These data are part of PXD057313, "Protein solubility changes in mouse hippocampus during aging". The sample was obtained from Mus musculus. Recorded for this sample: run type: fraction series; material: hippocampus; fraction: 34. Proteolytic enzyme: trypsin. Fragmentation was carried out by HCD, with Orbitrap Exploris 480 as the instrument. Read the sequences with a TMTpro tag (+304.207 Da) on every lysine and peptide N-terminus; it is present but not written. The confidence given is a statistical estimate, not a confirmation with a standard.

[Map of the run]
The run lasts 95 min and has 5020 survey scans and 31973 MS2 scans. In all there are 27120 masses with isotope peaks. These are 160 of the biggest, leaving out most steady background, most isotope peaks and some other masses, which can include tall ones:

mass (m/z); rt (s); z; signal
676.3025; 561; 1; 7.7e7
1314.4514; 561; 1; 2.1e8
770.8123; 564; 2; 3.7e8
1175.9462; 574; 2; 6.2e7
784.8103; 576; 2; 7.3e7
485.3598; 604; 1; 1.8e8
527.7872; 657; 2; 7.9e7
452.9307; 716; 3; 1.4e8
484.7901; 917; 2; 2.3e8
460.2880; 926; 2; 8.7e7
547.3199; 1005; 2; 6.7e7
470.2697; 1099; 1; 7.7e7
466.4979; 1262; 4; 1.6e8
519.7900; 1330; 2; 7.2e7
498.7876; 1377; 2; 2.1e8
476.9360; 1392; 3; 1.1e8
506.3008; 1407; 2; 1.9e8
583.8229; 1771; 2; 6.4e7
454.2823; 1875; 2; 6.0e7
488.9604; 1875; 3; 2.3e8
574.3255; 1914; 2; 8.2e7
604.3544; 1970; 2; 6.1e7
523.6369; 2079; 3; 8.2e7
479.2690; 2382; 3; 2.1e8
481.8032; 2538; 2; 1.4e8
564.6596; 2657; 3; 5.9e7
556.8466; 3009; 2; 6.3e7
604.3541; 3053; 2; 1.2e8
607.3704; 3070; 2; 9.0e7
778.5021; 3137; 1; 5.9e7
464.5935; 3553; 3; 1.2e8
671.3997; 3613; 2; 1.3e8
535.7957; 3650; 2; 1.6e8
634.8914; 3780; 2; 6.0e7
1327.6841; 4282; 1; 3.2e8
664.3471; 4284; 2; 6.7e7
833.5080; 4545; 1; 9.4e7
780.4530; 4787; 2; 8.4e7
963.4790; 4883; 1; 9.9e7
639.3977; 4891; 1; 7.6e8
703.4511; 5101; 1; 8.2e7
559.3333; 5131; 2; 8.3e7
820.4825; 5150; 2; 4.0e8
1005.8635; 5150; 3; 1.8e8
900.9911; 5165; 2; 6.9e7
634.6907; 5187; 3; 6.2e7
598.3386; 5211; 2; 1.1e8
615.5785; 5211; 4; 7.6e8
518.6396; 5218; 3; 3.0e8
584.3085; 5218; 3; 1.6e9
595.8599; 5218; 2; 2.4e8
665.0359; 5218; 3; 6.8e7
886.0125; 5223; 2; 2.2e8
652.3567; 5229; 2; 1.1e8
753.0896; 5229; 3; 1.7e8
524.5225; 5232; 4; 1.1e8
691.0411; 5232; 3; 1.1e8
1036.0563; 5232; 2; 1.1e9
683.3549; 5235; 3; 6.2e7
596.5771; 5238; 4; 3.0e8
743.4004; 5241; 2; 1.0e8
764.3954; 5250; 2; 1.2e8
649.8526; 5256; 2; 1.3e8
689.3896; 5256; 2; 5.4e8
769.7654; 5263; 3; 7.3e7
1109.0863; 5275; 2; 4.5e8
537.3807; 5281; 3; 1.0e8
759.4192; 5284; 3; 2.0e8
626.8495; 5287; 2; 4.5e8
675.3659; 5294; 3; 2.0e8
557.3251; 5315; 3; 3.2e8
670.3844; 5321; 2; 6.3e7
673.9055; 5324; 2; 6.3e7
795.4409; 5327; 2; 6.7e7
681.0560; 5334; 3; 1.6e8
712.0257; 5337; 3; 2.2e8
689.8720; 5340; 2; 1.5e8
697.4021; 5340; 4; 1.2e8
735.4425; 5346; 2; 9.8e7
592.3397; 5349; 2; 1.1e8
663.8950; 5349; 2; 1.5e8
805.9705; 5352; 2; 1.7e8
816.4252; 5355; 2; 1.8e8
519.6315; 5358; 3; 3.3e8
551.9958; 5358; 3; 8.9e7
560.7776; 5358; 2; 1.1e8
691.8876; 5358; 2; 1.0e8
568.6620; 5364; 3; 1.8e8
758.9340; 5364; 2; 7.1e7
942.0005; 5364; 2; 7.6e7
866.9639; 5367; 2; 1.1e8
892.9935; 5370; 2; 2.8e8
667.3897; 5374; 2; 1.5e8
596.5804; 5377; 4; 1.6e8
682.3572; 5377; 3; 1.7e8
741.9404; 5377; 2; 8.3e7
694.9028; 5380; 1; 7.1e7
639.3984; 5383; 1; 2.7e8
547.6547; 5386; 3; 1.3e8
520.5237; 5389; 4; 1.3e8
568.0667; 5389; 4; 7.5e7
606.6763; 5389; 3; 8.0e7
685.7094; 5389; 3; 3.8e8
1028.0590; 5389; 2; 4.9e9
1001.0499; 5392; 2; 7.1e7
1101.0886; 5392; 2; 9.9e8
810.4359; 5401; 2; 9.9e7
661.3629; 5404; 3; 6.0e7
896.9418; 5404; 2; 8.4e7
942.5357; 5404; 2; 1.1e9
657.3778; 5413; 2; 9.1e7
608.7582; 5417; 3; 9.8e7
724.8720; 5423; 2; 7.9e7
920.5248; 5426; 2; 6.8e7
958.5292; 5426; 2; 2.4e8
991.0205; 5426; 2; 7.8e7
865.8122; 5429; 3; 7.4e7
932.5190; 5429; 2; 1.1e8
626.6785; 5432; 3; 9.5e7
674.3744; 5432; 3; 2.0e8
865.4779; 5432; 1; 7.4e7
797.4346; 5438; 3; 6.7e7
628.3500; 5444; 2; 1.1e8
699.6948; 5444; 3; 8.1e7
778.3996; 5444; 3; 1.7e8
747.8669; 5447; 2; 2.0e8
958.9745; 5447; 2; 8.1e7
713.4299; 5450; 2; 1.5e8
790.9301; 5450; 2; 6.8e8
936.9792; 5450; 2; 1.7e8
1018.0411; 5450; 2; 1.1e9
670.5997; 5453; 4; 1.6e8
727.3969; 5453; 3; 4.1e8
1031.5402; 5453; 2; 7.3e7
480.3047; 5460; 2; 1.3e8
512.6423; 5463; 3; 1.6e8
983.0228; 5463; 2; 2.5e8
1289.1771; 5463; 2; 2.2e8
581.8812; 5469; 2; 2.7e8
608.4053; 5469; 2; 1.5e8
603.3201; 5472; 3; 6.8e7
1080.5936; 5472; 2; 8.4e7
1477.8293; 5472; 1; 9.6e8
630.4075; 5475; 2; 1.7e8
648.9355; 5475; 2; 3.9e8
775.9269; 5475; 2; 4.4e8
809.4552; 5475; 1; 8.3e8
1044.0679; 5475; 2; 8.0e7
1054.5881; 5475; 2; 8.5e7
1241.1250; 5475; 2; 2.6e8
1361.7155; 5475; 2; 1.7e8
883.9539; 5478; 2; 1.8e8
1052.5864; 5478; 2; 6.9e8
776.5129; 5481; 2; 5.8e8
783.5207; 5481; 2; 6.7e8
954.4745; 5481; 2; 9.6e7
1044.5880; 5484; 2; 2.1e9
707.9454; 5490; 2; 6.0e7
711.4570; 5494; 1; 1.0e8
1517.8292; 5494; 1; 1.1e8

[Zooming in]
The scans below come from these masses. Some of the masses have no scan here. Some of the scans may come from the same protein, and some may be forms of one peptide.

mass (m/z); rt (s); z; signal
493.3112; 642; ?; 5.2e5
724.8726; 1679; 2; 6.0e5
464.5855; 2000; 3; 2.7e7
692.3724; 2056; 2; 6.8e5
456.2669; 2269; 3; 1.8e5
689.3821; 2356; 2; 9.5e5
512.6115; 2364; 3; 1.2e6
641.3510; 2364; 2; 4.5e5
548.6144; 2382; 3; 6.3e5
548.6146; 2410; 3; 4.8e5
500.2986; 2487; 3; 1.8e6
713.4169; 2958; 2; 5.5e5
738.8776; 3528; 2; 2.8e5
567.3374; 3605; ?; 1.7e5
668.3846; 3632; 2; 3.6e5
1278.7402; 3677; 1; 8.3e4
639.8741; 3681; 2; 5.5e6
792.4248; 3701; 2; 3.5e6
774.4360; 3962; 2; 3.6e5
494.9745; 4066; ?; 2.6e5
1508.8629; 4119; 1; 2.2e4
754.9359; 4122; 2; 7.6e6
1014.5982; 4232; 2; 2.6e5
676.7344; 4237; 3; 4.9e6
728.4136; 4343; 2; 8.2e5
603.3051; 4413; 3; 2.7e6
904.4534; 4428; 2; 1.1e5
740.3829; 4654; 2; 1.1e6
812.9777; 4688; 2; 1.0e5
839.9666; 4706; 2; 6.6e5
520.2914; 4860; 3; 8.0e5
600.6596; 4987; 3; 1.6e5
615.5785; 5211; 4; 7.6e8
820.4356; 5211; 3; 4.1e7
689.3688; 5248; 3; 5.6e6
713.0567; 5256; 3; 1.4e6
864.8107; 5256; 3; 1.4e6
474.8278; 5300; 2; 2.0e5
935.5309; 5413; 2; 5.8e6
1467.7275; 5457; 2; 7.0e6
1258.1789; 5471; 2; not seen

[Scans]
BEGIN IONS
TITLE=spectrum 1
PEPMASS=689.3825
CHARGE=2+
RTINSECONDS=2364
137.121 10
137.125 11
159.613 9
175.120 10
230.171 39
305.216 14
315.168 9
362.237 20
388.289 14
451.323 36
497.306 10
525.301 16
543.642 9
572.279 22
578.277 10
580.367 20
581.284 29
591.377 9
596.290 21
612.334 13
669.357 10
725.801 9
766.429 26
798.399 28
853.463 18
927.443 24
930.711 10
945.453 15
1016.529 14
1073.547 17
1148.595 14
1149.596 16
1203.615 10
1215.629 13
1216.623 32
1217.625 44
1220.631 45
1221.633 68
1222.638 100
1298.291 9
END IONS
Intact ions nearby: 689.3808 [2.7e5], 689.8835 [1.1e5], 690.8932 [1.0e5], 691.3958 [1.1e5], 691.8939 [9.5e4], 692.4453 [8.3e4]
Match: GYSGEEK, 99%
What each peak is:
305.22,tag ion
362.24,b(1)
451.32,y(1)
497.31,a(2)
525.30,b(2)
580.37,y(2)
612.33,b(3)
669.36,b(4)
766.43,y(4)
798.40,b(5)
853.46,y(5)
927.44,b(6)
1016.53,y(6)

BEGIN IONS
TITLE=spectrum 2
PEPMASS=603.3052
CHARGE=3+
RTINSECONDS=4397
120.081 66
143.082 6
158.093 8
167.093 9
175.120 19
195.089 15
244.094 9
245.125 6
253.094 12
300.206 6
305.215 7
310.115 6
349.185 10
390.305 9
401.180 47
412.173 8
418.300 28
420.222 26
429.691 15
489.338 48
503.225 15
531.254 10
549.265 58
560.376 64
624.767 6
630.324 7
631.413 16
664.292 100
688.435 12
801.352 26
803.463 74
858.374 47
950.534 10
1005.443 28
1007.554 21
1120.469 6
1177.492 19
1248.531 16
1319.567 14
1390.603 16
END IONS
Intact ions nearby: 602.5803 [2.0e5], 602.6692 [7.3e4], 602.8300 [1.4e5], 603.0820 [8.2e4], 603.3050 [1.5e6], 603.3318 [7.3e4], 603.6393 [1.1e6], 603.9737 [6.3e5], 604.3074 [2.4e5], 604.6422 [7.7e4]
Match: LAAAGDFGHDEASSR, 99%
What each peak is:
120.08,imm. F
143.08,internal AA
158.09,y(1)-NH3
167.09,internal GH-CO
175.12,y(1)
195.09,internal GH
244.09,internal AGD
245.13,y(2)-NH3
253.09,internal HD
305.22,tag ion
310.12,internal GHD
349.19,y(3)
390.31,a(1)
401.18,y(7)^2
418.30,b(1)
420.22,y(4)
429.69,y(8)^2
489.34,b(2)
503.23,y(9)^2
531.25,y(5)-H2O
549.27,y(5)
560.38,b(3)
624.77,y(12)^2
630.32,b(10)^2
631.41,b(4)
664.29,y(6)
688.44,b(5)
801.35,y(7)
803.46,b(6)
858.37,y(8)
950.53,b(7)
1005.44,y(9)
1007.55,b(8)
1120.47,y(10)
1177.49,y(11)
1248.53,y(12)
1319.57,y(13)
1390.60,y(14)

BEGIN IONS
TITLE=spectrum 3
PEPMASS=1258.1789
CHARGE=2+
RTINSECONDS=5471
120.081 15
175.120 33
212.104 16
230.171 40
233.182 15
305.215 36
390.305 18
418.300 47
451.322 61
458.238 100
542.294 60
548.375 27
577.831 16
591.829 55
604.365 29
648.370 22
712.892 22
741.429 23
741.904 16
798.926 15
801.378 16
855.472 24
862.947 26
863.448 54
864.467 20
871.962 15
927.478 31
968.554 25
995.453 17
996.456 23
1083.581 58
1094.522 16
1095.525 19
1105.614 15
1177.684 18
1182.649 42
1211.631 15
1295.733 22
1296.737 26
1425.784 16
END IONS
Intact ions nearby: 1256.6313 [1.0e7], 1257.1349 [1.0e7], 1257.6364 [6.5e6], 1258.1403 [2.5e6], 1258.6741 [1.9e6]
Match: LAQQTVATGVVNIDEVDPEGR, 60%; else something unlisted, 40%
What each peak is:
175.12,y(1)
305.22,tag ion
390.31,a(1)
418.30,b(1)
458.24,y(4)
801.38,y(7)

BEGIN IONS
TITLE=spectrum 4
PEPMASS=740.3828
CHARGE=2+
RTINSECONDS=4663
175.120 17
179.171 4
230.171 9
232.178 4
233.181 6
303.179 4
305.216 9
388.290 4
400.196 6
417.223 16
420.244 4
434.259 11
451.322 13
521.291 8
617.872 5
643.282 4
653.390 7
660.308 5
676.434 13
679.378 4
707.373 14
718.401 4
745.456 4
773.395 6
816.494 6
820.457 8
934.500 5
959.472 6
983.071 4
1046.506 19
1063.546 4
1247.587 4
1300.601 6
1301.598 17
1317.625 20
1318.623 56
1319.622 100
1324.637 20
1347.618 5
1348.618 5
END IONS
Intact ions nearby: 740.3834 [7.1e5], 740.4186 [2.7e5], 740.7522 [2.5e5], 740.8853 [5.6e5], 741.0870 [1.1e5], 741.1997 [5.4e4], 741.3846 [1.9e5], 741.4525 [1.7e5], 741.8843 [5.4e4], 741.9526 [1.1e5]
Match: ESWLNENQR, 99%
What each peak is:
175.12,y(1)
303.18,y(2)
305.22,tag ion
400.20,y(3)-NH3
417.22,y(3)
434.26,b(1)
521.29,b(2)
643.28,y(5)-NH3
660.31,y(5)
679.38,a(3)
707.37,b(3)
773.40,y(6)
820.46,b(4)
934.50,b(5)
959.47,y(7)
1046.51,y(8)
1063.55,b(6)

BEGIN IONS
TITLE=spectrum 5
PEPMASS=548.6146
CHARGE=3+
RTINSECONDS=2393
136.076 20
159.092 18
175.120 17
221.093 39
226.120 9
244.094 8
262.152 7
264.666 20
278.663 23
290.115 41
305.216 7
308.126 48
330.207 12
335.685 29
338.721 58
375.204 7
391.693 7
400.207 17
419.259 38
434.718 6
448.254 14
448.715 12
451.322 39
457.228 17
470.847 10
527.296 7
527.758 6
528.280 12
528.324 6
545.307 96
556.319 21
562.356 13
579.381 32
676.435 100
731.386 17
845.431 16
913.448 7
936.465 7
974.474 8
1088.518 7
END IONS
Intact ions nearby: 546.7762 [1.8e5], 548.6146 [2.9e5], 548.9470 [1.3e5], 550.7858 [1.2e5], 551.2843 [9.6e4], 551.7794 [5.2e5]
Match: NHNENWPSVSR, 99%
What each peak is:
159.09,imm. W
175.12,y(1)
244.09,internal NE
262.15,y(2)
278.66,b(2)^2
305.22,tag ion
335.69,b(3)^2
391.69,b(4)-NH3^2
400.21,b(4)^2
419.26,b(1)
448.25,y(4)
448.72,b(5)-NH3^2
457.23,b(5)^2
527.30,y(5)-H2O
528.28,y(5)-NH3
528.32,a(2)
545.31,y(5)
556.32,b(2)
731.39,y(6)
845.43,y(7)
913.45,b(5)
974.47,y(8)
1088.52,y(9)

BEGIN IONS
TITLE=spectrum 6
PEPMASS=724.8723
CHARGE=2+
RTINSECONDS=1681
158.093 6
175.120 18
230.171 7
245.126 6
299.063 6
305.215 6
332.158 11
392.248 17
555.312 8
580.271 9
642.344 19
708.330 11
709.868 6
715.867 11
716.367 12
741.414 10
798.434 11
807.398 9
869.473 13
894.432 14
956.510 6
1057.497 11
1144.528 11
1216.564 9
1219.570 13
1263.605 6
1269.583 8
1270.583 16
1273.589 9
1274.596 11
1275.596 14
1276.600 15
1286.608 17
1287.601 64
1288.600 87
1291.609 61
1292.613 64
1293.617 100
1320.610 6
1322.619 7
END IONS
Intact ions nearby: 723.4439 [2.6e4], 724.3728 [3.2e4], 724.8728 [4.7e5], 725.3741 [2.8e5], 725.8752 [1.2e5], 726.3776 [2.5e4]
Match: SYSVGASGSSSR, 99%
What each peak is:
158.09,y(1)-NH3
175.12,y(1)
245.13,y(2)-NH3
305.22,tag ion
332.16,y(3)-NH3
392.25,b(1)
555.31,b(2)
580.27,y(6)
642.34,b(3)
708.33,y(8)
715.87,precursor-H2O^2
716.37,precursor-H2O^2 M+1
741.41,b(4)
798.43,b(5)
807.40,y(9)
869.47,b(6)
894.43,y(10)
956.51,b(7)
1057.50,y(11)

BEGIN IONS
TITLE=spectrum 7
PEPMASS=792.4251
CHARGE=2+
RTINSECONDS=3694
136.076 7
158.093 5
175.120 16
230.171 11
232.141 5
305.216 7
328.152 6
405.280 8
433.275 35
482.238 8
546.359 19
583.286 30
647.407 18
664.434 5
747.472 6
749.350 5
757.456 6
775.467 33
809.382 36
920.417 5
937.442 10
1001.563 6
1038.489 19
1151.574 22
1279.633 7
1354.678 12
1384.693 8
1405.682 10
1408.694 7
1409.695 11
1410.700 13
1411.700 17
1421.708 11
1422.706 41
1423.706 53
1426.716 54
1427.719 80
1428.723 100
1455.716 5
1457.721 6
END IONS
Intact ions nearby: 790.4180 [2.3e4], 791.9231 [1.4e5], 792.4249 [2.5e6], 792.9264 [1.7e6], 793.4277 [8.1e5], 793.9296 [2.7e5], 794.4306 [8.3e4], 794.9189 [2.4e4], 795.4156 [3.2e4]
Match: QLTQPETSYGR, 99%
What each peak is:
136.08,imm. Y
158.09,y(1)-NH3
175.12,y(1)
232.14,y(2)
305.22,tag ion
328.15,internal PET
405.28,a(1)
433.28,b(1)
482.24,y(4)
546.36,b(2)
583.29,y(5)
647.41,b(3)
747.47,a(4)
757.46,b(4)-H2O
775.47,b(4)
809.38,y(7)
920.42,y(8)-NH3
937.44,y(8)
1001.56,b(6)
1038.49,y(9)
1151.57,y(10)

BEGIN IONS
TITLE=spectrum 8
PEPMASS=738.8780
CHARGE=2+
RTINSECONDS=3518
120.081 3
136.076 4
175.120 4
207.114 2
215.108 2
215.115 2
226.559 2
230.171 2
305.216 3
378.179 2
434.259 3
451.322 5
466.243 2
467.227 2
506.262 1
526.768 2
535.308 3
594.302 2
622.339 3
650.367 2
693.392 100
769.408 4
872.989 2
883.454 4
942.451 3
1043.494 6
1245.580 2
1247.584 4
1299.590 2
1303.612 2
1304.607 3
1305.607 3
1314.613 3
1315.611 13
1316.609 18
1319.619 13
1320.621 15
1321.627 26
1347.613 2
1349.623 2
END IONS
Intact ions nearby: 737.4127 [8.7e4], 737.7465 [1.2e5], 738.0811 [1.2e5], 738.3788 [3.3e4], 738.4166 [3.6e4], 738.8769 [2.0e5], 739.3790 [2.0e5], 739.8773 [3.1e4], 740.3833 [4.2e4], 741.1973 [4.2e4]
Match: ETSFNQAYGR, 99%
What each peak is:
120.08,imm. F
136.08,imm. Y
175.12,y(1)
215.12,y(2)-NH3
305.22,tag ion
378.18,y(3)-NH3
434.26,b(1)
466.24,y(4)
535.31,b(2)
594.30,y(5)
622.34,b(3)
769.41,b(4)
883.45,b(5)
942.45,y(8)
1043.49,y(9)

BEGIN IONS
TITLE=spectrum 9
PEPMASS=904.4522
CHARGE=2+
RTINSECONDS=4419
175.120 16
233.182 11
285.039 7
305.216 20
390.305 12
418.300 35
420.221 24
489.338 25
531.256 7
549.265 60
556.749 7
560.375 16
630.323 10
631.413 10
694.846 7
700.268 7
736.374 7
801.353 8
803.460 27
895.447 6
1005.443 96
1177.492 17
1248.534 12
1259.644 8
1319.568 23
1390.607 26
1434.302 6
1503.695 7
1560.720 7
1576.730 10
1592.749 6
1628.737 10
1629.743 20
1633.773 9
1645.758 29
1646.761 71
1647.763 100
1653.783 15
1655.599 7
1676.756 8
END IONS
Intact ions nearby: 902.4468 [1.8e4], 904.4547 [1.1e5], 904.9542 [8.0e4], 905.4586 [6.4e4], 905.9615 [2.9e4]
The same neutral mass as scan 2, at another charge and at about the same time. Shared peaks include that scan's y(4), y(5), y(7), y(9), y(11), y(12), y(13) and y(14).
Match: LAAAGDFGHDEASSR, 99%
What each peak is:
175.12,y(1)
305.22,tag ion
390.31,a(1)
418.30,b(1)
420.22,y(4)
489.34,b(2)
531.26,y(5)-H2O
549.27,y(5)
560.38,b(3)
630.32,b(10)^2
631.41,b(4)
694.85,b(11)^2
801.35,y(7)
803.46,b(6)
895.45,precursor-H2O^2
1005.44,y(9)
1177.49,y(11)
1248.53,y(12)
1259.64,b(10)
1319.57,y(13)
1390.61,y(14)
1633.77,b(14)

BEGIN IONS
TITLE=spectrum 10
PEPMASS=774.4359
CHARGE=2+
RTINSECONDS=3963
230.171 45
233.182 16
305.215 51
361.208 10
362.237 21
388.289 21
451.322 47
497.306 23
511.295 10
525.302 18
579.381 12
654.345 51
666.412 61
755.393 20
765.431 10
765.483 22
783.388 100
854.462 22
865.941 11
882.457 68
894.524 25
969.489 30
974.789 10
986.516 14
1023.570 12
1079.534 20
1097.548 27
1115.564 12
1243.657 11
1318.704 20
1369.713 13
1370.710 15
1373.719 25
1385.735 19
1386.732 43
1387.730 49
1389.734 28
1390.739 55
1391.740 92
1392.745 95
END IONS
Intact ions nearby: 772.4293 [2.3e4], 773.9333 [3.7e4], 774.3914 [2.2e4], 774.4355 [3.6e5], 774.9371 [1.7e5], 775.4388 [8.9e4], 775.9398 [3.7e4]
Match: GYEEVSQK, 99%
What each peak is:
305.22,tag ion
362.24,b(1)
451.32,y(1)
497.31,a(2)
525.30,b(2)
579.38,y(2)
654.35,b(3)
666.41,y(3)
755.39,a(4)
765.43,precursor-H2O^2
765.48,y(4)
783.39,b(4)
854.46,a(5)
882.46,b(5)
894.52,y(5)
969.49,b(6)
1023.57,y(6)
1079.53,b(7)-H2O
1097.55,b(7)

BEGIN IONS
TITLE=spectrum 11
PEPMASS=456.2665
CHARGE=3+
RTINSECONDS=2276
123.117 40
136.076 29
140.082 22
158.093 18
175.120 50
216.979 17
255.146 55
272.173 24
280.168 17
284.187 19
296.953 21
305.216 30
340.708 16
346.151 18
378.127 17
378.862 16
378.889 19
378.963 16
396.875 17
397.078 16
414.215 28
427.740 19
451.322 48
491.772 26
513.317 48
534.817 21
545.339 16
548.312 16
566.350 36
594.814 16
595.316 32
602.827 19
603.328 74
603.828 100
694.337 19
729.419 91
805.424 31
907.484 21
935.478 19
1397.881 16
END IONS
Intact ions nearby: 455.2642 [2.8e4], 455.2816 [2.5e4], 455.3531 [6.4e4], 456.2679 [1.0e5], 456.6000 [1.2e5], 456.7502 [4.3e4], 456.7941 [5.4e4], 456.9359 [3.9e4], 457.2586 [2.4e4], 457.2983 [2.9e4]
Match: TRYEQLPR, 99%
What each peak is:
136.08,imm. Y
158.09,y(1)-NH3
175.12,y(1)
255.15,y(2)-NH3
272.17,y(2)
305.22,tag ion
427.74,b(4)^2
491.77,b(5)^2
513.32,y(4)
545.34,b(2)-NH3
548.31,b(6)^2
805.42,y(6)

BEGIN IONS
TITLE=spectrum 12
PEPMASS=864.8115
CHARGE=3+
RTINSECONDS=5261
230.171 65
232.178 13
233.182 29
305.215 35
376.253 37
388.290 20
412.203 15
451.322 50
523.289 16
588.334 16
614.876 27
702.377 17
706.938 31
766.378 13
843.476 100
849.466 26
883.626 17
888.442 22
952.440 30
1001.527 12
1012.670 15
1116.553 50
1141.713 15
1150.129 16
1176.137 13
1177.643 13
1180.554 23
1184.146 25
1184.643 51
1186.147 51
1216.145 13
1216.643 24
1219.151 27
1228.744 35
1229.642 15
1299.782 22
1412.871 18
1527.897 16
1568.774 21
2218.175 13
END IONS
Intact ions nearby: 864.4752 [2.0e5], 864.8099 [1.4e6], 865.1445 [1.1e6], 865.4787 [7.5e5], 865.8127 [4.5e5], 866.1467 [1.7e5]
Match: AM(+15.99)ENGEIDLASEEKK, 99%
What each peak is:
305.22,tag ion
376.25,b(1)
451.32,y(1)
523.29,b(2)
588.33,b(3)-CH4SO
614.88,y(5)^2
702.38,b(4)-CH4SO
706.94,y(7)^2
766.38,b(4)
843.48,precursor-CH4SO^3
883.63,y(2)
888.44,b(6)-CH4SO
952.44,b(6)
1001.53,b(7)-CH4SO
1012.67,y(3)
1116.55,b(8)-CH4SO
1141.71,y(4)
1180.55,b(8)
1228.74,y(5)
1229.64,b(9)-CH4SO
1299.78,y(6)
1412.87,y(7)
1527.90,y(8)

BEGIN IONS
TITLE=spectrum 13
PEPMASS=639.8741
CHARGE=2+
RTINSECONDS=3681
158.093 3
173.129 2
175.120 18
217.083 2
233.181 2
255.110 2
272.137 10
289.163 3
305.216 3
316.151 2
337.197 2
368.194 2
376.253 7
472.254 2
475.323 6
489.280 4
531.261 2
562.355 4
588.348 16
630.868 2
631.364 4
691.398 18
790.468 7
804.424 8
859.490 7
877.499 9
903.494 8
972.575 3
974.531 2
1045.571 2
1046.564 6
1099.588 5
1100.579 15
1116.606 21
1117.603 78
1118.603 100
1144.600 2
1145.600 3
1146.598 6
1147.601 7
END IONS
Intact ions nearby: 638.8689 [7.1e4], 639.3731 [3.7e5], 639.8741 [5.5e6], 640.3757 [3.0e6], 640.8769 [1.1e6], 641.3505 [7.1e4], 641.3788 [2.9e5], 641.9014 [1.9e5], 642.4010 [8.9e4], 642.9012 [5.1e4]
Match: AVSEVSINR, 99%
What each peak is:
158.09,y(1)-NH3
175.12,y(1)
272.14,y(2)-NH3
289.16,y(2)
305.22,tag ion
316.15,internal VSE
376.25,b(1)
472.25,y(4)-NH3
475.32,b(2)
489.28,y(4)
562.36,b(3)
588.35,y(5)
630.87,precursor-H2O^2
631.36,precursor-NH3^2
691.40,b(4)
790.47,b(5)
804.42,y(7)
859.49,b(6)-H2O
877.50,b(6)
903.49,y(8)
972.58,b(7)-H2O

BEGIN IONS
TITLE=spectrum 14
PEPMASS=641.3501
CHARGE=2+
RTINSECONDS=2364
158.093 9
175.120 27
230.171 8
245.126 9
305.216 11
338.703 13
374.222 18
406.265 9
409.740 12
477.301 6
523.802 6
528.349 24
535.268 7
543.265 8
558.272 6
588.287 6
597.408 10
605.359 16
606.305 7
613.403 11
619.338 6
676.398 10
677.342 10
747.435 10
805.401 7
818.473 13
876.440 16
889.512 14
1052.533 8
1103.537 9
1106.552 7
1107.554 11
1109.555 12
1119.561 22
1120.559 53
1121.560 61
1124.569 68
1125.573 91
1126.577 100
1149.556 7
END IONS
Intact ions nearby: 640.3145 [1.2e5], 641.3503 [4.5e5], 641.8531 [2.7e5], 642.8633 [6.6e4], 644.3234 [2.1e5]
Match: TAQAAAAMSR, 99%
What each peak is:
158.09,y(1)-NH3
175.12,y(1)
245.13,y(2)-NH3
305.22,tag ion
406.27,b(1)
477.30,b(2)
535.27,y(5)
605.36,b(3)
606.31,y(6)
676.40,b(4)
677.34,y(7)
747.44,b(5)
805.40,y(8)
818.47,b(6)
876.44,y(9)
889.51,b(7)

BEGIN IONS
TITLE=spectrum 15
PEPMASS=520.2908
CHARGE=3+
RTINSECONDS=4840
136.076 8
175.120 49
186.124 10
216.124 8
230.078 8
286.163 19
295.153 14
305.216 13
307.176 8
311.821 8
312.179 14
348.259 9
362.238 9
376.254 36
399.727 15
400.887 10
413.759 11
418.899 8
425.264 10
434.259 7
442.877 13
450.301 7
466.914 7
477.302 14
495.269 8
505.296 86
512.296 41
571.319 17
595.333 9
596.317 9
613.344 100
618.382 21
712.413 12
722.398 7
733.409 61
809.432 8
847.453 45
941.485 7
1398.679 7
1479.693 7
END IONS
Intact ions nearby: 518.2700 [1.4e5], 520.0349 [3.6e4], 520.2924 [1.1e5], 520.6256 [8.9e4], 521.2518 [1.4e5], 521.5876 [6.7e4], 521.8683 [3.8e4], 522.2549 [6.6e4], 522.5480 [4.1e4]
Match: AELDNVTSLHR, 99%
What each peak is:
175.12,y(1)
230.08,internal DN
295.15,y(2)-NH3
305.22,tag ion
307.18,y(5)^2
312.18,y(2)
348.26,a(1)
376.25,b(1)
425.26,y(3)
477.30,a(2)
495.27,y(4)-NH3
505.30,b(2)
512.30,y(4)
595.33,y(5)-H2O
596.32,y(5)-NH3
613.34,y(5)
618.38,b(3)
712.41,y(6)
733.41,b(4)
809.43,y(7)-NH3
847.45,b(5)
941.49,y(8)

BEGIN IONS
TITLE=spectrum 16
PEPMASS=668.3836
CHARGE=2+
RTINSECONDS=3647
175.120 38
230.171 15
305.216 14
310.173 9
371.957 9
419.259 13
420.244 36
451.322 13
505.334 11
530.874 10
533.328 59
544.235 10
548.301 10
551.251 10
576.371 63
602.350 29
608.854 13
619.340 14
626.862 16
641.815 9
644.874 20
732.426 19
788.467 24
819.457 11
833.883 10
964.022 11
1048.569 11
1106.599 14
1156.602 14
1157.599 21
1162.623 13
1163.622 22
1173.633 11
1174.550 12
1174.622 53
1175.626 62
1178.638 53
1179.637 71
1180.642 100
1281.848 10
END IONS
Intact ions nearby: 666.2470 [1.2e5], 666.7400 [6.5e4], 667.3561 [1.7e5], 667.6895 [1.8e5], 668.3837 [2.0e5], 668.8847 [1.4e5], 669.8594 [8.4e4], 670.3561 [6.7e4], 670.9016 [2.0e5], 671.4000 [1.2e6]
Match: NEALSTQLR, 90%
What each peak is:
175.12,y(1)
305.22,tag ion
419.26,b(1)
548.30,b(2)
619.34,b(3)
732.43,b(4)
788.47,y(7)
819.46,b(5)
1048.57,b(7)

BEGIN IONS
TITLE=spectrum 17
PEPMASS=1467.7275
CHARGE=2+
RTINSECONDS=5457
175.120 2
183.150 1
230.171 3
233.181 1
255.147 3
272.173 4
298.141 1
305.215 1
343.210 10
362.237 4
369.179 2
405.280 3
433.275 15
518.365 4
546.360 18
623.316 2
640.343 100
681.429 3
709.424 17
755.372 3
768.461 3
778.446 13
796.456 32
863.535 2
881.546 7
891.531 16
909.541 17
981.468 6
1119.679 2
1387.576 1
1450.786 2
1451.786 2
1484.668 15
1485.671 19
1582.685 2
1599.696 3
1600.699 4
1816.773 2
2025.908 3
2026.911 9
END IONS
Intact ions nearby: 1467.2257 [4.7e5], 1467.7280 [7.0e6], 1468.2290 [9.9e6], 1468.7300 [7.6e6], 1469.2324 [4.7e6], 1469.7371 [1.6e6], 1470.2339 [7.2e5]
Match: GAIYSIPISEDGGGGSSTPEDPAEAPR, 99%
What each peak is:
175.12,y(1)
255.15,y(2)-NH3
272.17,y(2)
298.14,internal PAE
305.22,tag ion
343.21,y(3)
362.24,b(1)
369.18,internal PAEA
405.28,a(2)
433.28,b(2)
518.37,a(3)
546.36,b(3)
623.32,y(6)-NH3
640.34,y(6)
681.43,a(4)
709.42,b(4)
755.37,y(7)
768.46,a(5)
778.45,b(5)-H2O
796.46,b(5)
881.55,a(6)
891.53,b(6)-H2O
909.54,b(6)
981.47,y(9)
1119.68,b(8)
1450.79,b(11)
1451.79,b(11) M+1
1484.67,y(16)
1485.67,y(16) M+1
1599.70,y(17)
1600.70,y(17) M+1
2025.91,y(21)

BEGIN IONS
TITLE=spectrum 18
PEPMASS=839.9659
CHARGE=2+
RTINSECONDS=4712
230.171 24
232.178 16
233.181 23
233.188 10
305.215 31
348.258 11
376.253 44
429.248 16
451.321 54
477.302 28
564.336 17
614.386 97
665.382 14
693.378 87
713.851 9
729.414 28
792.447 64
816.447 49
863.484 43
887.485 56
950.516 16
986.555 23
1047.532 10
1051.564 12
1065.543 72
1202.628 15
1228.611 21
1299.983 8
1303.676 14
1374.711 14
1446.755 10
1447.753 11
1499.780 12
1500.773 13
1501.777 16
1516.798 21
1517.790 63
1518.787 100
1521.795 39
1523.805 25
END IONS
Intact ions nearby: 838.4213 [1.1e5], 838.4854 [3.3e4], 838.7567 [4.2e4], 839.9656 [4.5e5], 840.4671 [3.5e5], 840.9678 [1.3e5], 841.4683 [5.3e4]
Match: ATSEVASDYK, 99%
What each peak is:
305.22,tag ion
348.26,a(1)
376.25,b(1)
451.32,y(1)
477.30,b(2)
564.34,b(3)
614.39,y(2)
665.38,a(4)
693.38,b(4)
729.41,y(3)
792.45,b(5)
816.45,y(4)
863.48,b(6)
887.49,y(5)
950.52,b(7)
986.56,y(6)
1047.53,b(8)-H2O
1065.54,b(8)
1202.63,y(8)
1228.61,b(9)
1303.68,y(9)

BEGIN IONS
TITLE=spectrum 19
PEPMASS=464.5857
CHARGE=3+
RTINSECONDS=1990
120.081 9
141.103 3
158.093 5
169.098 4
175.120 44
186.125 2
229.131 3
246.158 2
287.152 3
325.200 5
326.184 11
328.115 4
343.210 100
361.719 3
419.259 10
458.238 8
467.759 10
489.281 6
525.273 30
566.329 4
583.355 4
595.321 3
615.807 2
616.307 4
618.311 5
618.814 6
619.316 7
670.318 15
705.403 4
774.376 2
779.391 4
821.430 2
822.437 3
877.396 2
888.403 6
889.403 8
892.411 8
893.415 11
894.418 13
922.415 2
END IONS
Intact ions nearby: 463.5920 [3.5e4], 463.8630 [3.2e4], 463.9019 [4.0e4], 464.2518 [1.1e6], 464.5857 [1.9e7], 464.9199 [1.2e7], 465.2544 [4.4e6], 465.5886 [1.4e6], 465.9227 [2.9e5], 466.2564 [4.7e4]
Match: NFRPDDPAR, 99%
What each peak is:
120.08,imm. F
141.10,internal PA-CO
158.09,y(1)-NH3
169.10,internal PA
175.12,y(1)
229.13,y(2)-NH3
246.16,y(2)
325.20,y(3)-H2O
326.18,y(3)-NH3
328.12,internal PDD
343.21,y(3)
361.72,b(3)^2
419.26,b(1)
458.24,y(4)
467.76,b(5)^2
525.27,b(6)^2
566.33,b(2)
670.32,y(6)
705.40,b(3)-NH3

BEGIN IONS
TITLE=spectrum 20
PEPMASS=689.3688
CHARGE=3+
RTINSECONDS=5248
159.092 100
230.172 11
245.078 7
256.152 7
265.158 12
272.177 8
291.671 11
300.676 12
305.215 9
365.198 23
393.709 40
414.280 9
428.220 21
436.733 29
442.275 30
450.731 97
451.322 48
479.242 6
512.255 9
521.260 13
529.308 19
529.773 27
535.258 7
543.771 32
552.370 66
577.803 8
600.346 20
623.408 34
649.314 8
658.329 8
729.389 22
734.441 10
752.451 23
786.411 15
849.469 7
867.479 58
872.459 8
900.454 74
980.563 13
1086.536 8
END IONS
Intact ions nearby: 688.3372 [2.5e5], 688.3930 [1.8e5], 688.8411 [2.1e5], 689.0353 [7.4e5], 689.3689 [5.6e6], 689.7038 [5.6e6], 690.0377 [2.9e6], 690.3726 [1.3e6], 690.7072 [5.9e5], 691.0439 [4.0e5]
Match: HSAEGNWIDEATK, 99%
What each peak is:
159.09,imm. W
245.08,internal DE
256.15,b(2)-H2O^2
265.16,b(2)^2
291.67,b(3)-H2O^2
300.68,b(3)^2
305.22,tag ion
365.20,b(4)^2
393.71,b(5)^2
414.28,a(1)
442.28,b(1)
450.73,b(6)^2
451.32,y(1)
529.31,b(2)
535.26,b(7)-NH3^2
543.77,b(7)^2
552.37,y(2)
600.35,b(3)
623.41,y(3)
649.31,b(9)-NH3^2
729.39,b(4)
734.44,y(4)-H2O
752.45,y(4)
786.41,b(5)
849.47,y(5)-H2O
867.48,y(5)
872.46,a(6)
900.45,b(6)
980.56,y(6)
1086.54,b(7)

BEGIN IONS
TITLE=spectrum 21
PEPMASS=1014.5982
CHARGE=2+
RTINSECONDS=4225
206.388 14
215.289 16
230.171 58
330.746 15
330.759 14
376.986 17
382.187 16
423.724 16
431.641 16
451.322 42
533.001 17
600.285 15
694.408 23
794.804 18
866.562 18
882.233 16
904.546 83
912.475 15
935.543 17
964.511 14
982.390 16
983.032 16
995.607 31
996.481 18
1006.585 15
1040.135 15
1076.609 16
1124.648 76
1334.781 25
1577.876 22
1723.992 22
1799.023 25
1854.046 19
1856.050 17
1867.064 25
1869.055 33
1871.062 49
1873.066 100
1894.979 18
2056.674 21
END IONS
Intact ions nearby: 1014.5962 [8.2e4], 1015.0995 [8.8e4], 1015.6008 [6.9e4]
Match: EKEEPLNEK, 95%
What each peak is:
451.32,y(1)
694.41,y(3)
866.56,b(2)
904.55,y(5)
995.61,b(3)
1124.65,b(4)
1334.78,b(6)
1577.88,b(8)

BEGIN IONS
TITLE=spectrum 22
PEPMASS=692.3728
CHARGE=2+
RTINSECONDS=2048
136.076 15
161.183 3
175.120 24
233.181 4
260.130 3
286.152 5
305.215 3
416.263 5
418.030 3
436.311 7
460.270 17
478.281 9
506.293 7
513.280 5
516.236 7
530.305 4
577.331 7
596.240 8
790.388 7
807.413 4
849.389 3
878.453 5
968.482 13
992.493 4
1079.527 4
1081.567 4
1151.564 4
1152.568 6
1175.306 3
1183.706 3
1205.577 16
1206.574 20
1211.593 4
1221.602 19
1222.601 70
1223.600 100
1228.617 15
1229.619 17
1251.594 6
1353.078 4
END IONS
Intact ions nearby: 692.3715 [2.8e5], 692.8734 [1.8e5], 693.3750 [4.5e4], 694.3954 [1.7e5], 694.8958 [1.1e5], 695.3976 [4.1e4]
Match: SNANYNLQR, 99%
What each peak is:
136.08,imm. Y
175.12,y(1)
286.15,y(2)-NH3
305.22,tag ion
416.26,y(3)
506.29,b(2)
513.28,y(4)-NH3
530.31,y(4)
577.33,b(3)
790.39,y(6)-NH3
807.41,y(6)
878.45,y(7)
968.48,b(6)
992.49,y(8)
1081.57,b(7)

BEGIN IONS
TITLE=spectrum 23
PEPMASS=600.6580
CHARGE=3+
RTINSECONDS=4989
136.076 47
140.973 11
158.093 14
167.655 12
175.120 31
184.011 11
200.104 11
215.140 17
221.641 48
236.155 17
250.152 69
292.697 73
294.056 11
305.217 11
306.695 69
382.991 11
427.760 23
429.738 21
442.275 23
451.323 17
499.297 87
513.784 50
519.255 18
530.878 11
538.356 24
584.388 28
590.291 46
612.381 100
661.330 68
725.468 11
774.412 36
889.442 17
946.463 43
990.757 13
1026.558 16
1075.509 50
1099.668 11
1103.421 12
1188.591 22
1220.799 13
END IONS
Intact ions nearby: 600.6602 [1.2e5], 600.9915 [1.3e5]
Match: HGLLEGDIAAQSER, 99%
What each peak is:
158.09,y(1)-NH3
175.12,y(1)
200.10,internal AQ
221.64,b(1)^2
250.15,b(2)^2
305.22,tag ion
306.70,b(3)^2
427.76,b(5)^2
442.28,b(1)
499.30,b(2)
513.78,b(7)^2
519.26,y(4)
584.39,a(3)
590.29,y(5)
612.38,b(3)
661.33,y(6)
725.47,b(4)
774.41,y(7)
889.44,y(8)
946.46,y(9)
1026.56,b(7)
1075.51,y(10)
1188.59,y(11)

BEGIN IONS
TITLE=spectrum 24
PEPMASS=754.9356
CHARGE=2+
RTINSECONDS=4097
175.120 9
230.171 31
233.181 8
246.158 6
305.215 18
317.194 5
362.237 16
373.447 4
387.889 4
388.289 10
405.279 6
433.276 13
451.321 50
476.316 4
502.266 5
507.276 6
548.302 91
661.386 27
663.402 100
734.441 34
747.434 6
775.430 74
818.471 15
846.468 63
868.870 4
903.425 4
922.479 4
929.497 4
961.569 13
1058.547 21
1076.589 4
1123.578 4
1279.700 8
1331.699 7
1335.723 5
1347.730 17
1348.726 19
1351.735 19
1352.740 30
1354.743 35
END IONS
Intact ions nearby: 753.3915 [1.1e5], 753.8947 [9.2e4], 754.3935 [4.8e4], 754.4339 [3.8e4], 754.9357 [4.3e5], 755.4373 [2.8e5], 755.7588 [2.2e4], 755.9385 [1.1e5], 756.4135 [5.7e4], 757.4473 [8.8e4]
Match: GADINAPDK, 99%
What each peak is:
305.22,tag ion
362.24,b(1)
405.28,a(2)
433.28,b(2)
451.32,y(1)
548.30,b(3)
661.39,b(4)
663.40,y(3)
734.44,y(4)
747.43,a(5)
775.43,b(5)
818.47,a(6)
846.47,b(6)
961.57,y(6)
1058.55,b(8)
1076.59,y(7)

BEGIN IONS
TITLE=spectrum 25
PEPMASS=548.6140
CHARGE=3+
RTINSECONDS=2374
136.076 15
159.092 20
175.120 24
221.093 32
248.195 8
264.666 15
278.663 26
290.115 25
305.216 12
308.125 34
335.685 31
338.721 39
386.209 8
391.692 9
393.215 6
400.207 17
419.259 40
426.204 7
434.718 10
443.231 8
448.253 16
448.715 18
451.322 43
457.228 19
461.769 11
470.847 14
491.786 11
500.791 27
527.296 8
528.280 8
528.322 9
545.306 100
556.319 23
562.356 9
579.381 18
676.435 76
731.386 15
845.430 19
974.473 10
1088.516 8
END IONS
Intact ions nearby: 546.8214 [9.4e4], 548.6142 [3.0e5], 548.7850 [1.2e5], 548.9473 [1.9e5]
Same precursor as scan 5 and at about the same time. Recurring here: that scan's b(5)^2, y(1), y(4), y(5), y(6), y(7), y(8) and y(9).
Match: NHNENWPSVSR, 99%
What each peak is:
159.09,imm. W
175.12,y(1)
278.66,b(2)^2
305.22,tag ion
335.69,b(3)^2
391.69,b(4)-NH3^2
400.21,b(4)^2
419.26,b(1)
448.25,y(4)
448.72,b(5)-NH3^2
457.23,b(5)^2
527.30,y(5)-H2O
528.28,y(5)-NH3
528.32,a(2)
545.31,y(5)
556.32,b(2)
731.39,y(6)
845.43,y(7)
974.47,y(8)
1088.52,y(9)

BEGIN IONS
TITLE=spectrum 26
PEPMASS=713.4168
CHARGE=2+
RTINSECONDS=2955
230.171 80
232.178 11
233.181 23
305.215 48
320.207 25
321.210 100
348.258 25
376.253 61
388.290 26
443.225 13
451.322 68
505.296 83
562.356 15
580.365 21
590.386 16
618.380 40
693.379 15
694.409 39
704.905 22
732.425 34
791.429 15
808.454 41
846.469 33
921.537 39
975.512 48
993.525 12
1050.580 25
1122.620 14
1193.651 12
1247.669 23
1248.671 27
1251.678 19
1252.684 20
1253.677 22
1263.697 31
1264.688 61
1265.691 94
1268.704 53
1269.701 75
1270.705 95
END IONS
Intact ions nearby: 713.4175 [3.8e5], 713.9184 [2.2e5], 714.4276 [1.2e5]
Match: AELNNEK, 99%
What each peak is:
305.22,tag ion
348.26,a(1)
376.25,b(1)
451.32,y(1)
505.30,b(2)
562.36,y(2)-H2O
580.37,y(2)
590.39,a(3)
618.38,b(3)
694.41,y(3)
704.91,precursor-NH3^2
732.43,b(4)
791.43,y(4)-NH3
808.45,y(4)
846.47,b(5)
921.54,y(5)
975.51,b(6)
1050.58,y(6)

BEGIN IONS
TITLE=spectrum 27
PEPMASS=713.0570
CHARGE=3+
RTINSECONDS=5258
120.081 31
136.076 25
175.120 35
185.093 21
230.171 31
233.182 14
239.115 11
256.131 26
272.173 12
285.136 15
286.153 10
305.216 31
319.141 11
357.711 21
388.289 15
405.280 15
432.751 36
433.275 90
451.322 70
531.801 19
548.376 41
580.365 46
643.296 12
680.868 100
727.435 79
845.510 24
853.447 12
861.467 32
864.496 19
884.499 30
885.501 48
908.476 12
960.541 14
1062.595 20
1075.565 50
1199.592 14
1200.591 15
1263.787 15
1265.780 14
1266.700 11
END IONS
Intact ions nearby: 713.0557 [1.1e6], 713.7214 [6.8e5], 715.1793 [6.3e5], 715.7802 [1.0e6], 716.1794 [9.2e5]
Match: QPTTEVDPTHFEK, 99%
What each peak is:
120.08,imm. F
239.12,internal TH
285.14,internal HF
305.22,tag ion
405.28,a(1)
432.75,y(4)^2
433.28,b(1)
451.32,y(1)
531.80,y(6)^2
580.37,y(2)
643.30,internal PTTEVD
727.44,y(3)
861.47,b(5)
864.50,y(4)
960.54,b(6)
1062.60,y(6)
1075.57,b(7)

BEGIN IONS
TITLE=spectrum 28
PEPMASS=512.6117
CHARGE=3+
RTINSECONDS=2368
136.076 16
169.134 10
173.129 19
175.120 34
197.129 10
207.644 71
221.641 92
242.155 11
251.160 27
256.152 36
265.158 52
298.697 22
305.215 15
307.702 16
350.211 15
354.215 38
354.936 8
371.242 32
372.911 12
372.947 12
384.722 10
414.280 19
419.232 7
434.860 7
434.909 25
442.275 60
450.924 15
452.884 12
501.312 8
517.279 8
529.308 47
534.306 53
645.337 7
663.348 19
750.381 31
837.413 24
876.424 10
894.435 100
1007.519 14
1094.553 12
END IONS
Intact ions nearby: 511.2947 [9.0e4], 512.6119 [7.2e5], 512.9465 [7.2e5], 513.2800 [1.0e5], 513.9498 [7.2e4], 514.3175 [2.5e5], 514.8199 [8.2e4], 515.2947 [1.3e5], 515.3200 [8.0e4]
Match: HSLGSSEYPVR, 99%
What each peak is:
136.08,imm. Y
169.13,internal PV-CO
175.12,y(1)
197.13,internal PV
221.64,b(1)^2
256.15,b(2)-H2O^2
265.16,b(2)^2
305.22,tag ion
350.21,b(4)^2
354.22,y(3)-NH3
371.24,y(3)
384.72,b(5)-H2O^2
414.28,a(1)
442.28,b(1)
501.31,a(2)
517.28,y(4)-NH3
529.31,b(2)
534.31,y(4)
645.34,y(5)-H2O
663.35,y(5)
750.38,y(6)
837.41,y(7)
876.42,y(8)-H2O
894.44,y(8)
1007.52,y(9)
1094.55,y(10)

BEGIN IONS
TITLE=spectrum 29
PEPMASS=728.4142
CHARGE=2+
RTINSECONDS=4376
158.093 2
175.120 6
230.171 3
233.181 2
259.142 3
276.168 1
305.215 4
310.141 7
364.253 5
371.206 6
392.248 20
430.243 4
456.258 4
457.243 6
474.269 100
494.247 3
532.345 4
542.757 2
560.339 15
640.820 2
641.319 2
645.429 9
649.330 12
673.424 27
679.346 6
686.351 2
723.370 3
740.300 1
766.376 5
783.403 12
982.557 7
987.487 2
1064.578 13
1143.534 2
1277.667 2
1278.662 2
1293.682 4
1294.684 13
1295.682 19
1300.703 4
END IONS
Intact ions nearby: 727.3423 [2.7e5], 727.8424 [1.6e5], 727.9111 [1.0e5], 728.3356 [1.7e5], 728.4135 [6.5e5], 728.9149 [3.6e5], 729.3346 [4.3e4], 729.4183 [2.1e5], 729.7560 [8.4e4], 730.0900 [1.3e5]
Match: SPALPPDPTTR, 99%
What each peak is:
158.09,y(1)-NH3
175.12,y(1)
259.14,y(2)-NH3
276.17,y(2)
305.22,tag ion
310.14,internal PPD
364.25,a(1)
392.25,b(1)
456.26,y(4)-H2O
457.24,y(4)-NH3
474.27,y(4)
532.35,a(3)
560.34,b(3)
645.43,a(4)
673.42,b(4)
686.35,y(6)
766.38,y(7)-NH3
783.40,y(7)
982.56,b(7)
1064.58,y(10)

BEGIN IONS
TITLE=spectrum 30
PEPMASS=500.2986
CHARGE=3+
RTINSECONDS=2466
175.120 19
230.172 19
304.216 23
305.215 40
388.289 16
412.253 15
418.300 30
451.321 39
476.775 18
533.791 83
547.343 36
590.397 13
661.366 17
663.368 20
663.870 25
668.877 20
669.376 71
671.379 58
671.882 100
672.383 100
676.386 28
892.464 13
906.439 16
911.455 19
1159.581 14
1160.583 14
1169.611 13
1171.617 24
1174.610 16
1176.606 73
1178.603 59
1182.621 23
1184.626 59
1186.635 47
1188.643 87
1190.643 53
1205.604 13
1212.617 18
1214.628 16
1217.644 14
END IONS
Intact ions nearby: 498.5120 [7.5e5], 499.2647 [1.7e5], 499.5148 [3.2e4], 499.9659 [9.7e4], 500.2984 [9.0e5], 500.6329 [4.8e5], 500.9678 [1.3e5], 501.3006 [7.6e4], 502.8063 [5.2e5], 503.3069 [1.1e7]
Match: LEETDRK, 98%
What each peak is:
304.22,y(2)^2
305.22,tag ion
412.25,y(4)^2
418.30,b(1)
451.32,y(1)
476.78,y(5)^2
547.34,b(2)
590.40,y(2)-NH3
676.39,b(3)
892.46,b(5)

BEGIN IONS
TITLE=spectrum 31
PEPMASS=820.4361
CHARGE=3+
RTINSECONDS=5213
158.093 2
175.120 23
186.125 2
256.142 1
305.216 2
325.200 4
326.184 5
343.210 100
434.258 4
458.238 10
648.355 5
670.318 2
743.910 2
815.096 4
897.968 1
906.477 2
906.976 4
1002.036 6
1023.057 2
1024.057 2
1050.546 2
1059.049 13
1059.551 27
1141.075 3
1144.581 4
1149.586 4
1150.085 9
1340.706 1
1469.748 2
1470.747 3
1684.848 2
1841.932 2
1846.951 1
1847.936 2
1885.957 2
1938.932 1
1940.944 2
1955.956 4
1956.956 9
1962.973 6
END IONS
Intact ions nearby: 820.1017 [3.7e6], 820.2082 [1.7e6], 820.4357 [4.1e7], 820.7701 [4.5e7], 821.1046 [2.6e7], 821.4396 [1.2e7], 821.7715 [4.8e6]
Against scan 19, this peptide measures about 1067.55 Da heavier. Recurring here: that scan's y(1), y(3), y(4) and y(6). Moved by the same mass, divided by the ion's charge: that scan's b(6)^2 to 1059.05 (b(12)^2 here).
Match: EVDEYKNFRPDDPAR, 99%
What each peak is:
158.09,y(1)-NH3
175.12,y(1)
305.22,tag ion
325.20,y(3)-H2O
326.18,y(3)-NH3
343.21,y(3)
434.26,b(1)
458.24,y(4)
648.36,b(3)
670.32,y(6)
743.91,b(7)^2
897.97,y(12)-NH3^2
906.48,y(12)^2
906.98,y(12)^2 M+1
1059.05,b(12)^2
1059.55,b(12)^2 M+1

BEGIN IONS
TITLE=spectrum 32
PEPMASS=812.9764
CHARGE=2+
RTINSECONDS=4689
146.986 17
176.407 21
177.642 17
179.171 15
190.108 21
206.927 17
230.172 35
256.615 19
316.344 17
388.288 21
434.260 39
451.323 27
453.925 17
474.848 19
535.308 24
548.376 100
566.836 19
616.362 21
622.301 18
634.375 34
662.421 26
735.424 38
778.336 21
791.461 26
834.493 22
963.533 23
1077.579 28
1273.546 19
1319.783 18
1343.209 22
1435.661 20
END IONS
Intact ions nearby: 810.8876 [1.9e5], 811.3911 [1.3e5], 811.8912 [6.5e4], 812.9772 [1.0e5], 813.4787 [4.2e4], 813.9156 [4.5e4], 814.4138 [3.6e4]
Match: ETVTVENPK, 99%
What each peak is:
434.26,b(1)
451.32,y(1)
535.31,b(2)
548.38,y(2)
616.36,b(3)-H2O
634.38,b(3)
662.42,y(3)
735.42,b(4)
791.46,y(4)
834.49,b(5)
963.53,b(6)
1077.58,b(7)

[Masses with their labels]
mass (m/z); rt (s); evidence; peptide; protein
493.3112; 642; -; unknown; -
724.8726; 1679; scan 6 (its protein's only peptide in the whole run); SYSVGASGSSSR; Cpsf7 (rests on one peptide)
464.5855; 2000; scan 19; NFRPDDPAR; Dnm1
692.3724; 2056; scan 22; SNANYNLQR; Sptbn4
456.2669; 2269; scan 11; TRYEQLPR; Tjp1
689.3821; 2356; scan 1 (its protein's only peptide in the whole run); GYSGEEK; Ptpn5 (rests on one peptide)
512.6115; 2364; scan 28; HSLGSSEYPVR; Galk1
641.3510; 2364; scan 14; TAQAAAAMSR; Galk1
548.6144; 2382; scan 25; NHNENWPSVSR; Arhgap35
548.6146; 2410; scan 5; NHNENWPSVSR; Arhgap35
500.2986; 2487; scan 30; LEETDRK; Qars1
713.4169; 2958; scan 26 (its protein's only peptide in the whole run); AELNNEK; Ap2b1 (rests on one peptide)
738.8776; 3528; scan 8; ETSFNQAYGR; Mtor
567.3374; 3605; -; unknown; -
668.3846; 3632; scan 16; NEALSTQLR; Qars1
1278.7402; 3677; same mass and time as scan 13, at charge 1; AVSEVSINR; Dlgap1
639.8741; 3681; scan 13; AVSEVSINR; Dlgap1
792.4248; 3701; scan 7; QLTQPETSYGR; Dbnl
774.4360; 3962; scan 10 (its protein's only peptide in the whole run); GYEEVSQK; Otulin (rests on one peptide)
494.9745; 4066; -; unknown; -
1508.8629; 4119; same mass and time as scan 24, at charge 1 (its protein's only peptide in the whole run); GADINAPDK; Mtpn (rests on one peptide)
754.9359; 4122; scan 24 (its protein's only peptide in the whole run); GADINAPDK; Mtpn (rests on one peptide)
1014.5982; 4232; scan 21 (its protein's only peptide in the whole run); EKEEPLNEK; Afg3l2 (rests on one peptide)
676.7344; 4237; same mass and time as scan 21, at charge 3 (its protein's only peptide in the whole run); EKEEPLNEK; Afg3l2 (rests on one peptide)
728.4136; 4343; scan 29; SPALPPDPTTR; Shisa7
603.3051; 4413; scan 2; LAAAGDFGHDEASSR; Sptbn4
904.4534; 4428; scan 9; LAAAGDFGHDEASSR; Sptbn4
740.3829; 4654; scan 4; ESWLNENQR; Sptbn4
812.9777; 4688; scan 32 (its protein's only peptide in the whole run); ETVTVENPK; Ctif (rests on one peptide)
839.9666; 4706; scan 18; ATSEVASDYK; Sptbn4
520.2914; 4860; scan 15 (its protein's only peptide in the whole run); AELDNVTSLHR; Rb1cc1 (rests on one peptide)
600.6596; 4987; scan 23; HGLLEGDIAAQSER; Sptbn4
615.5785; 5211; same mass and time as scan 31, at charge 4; EVDEYKNFRPDDPAR; Dnm1
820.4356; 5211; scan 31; EVDEYKNFRPDDPAR; Dnm1
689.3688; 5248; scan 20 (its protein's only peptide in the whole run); HSAEGNWIDEATK; Dnal1 (rests on one peptide)
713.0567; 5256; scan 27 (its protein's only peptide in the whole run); QPTTEVDPTHFEK; Jak1 (rests on one peptide)
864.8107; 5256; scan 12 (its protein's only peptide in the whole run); AM(+15.99)ENGEIDLASEEKK; Osbpl1a (rests on one peptide)
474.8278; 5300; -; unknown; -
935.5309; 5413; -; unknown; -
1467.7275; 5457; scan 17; GAIYSIPISEDGGGGSSTPEDPAEAPR; Bcan
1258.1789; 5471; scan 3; LAQQTVATGVVNIDEVDPEGR (uncertain); Lmnb2, if the peptide is right

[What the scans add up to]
- Scans 2, 4, 9, 18, 22 and 23: 5 peptides of Spectrin beta chain (Sptbn4, Q8VIE5). These scans cover residues 236-244, 443-451, 578-591, 791-805 and 2477-2486 of its 2561 residues.
- Scans 14 and 28: 2 peptides of Galactokinase (Galk1, Q9R0N0). These scans cover residues 229-239 and 288-297 of its 392 residues.
- Scans 16 and 30: 2 peptides of Glutamine--tRNA ligase (Qars1, Q8BML9). These scans cover residues 26-34 and 196-202 of its 775 residues.
- Scans 19 and 31: 2 peptides of Dynamin-1 (Dnm1, P39053). These scans cover residues 310-324 of its 867 residues.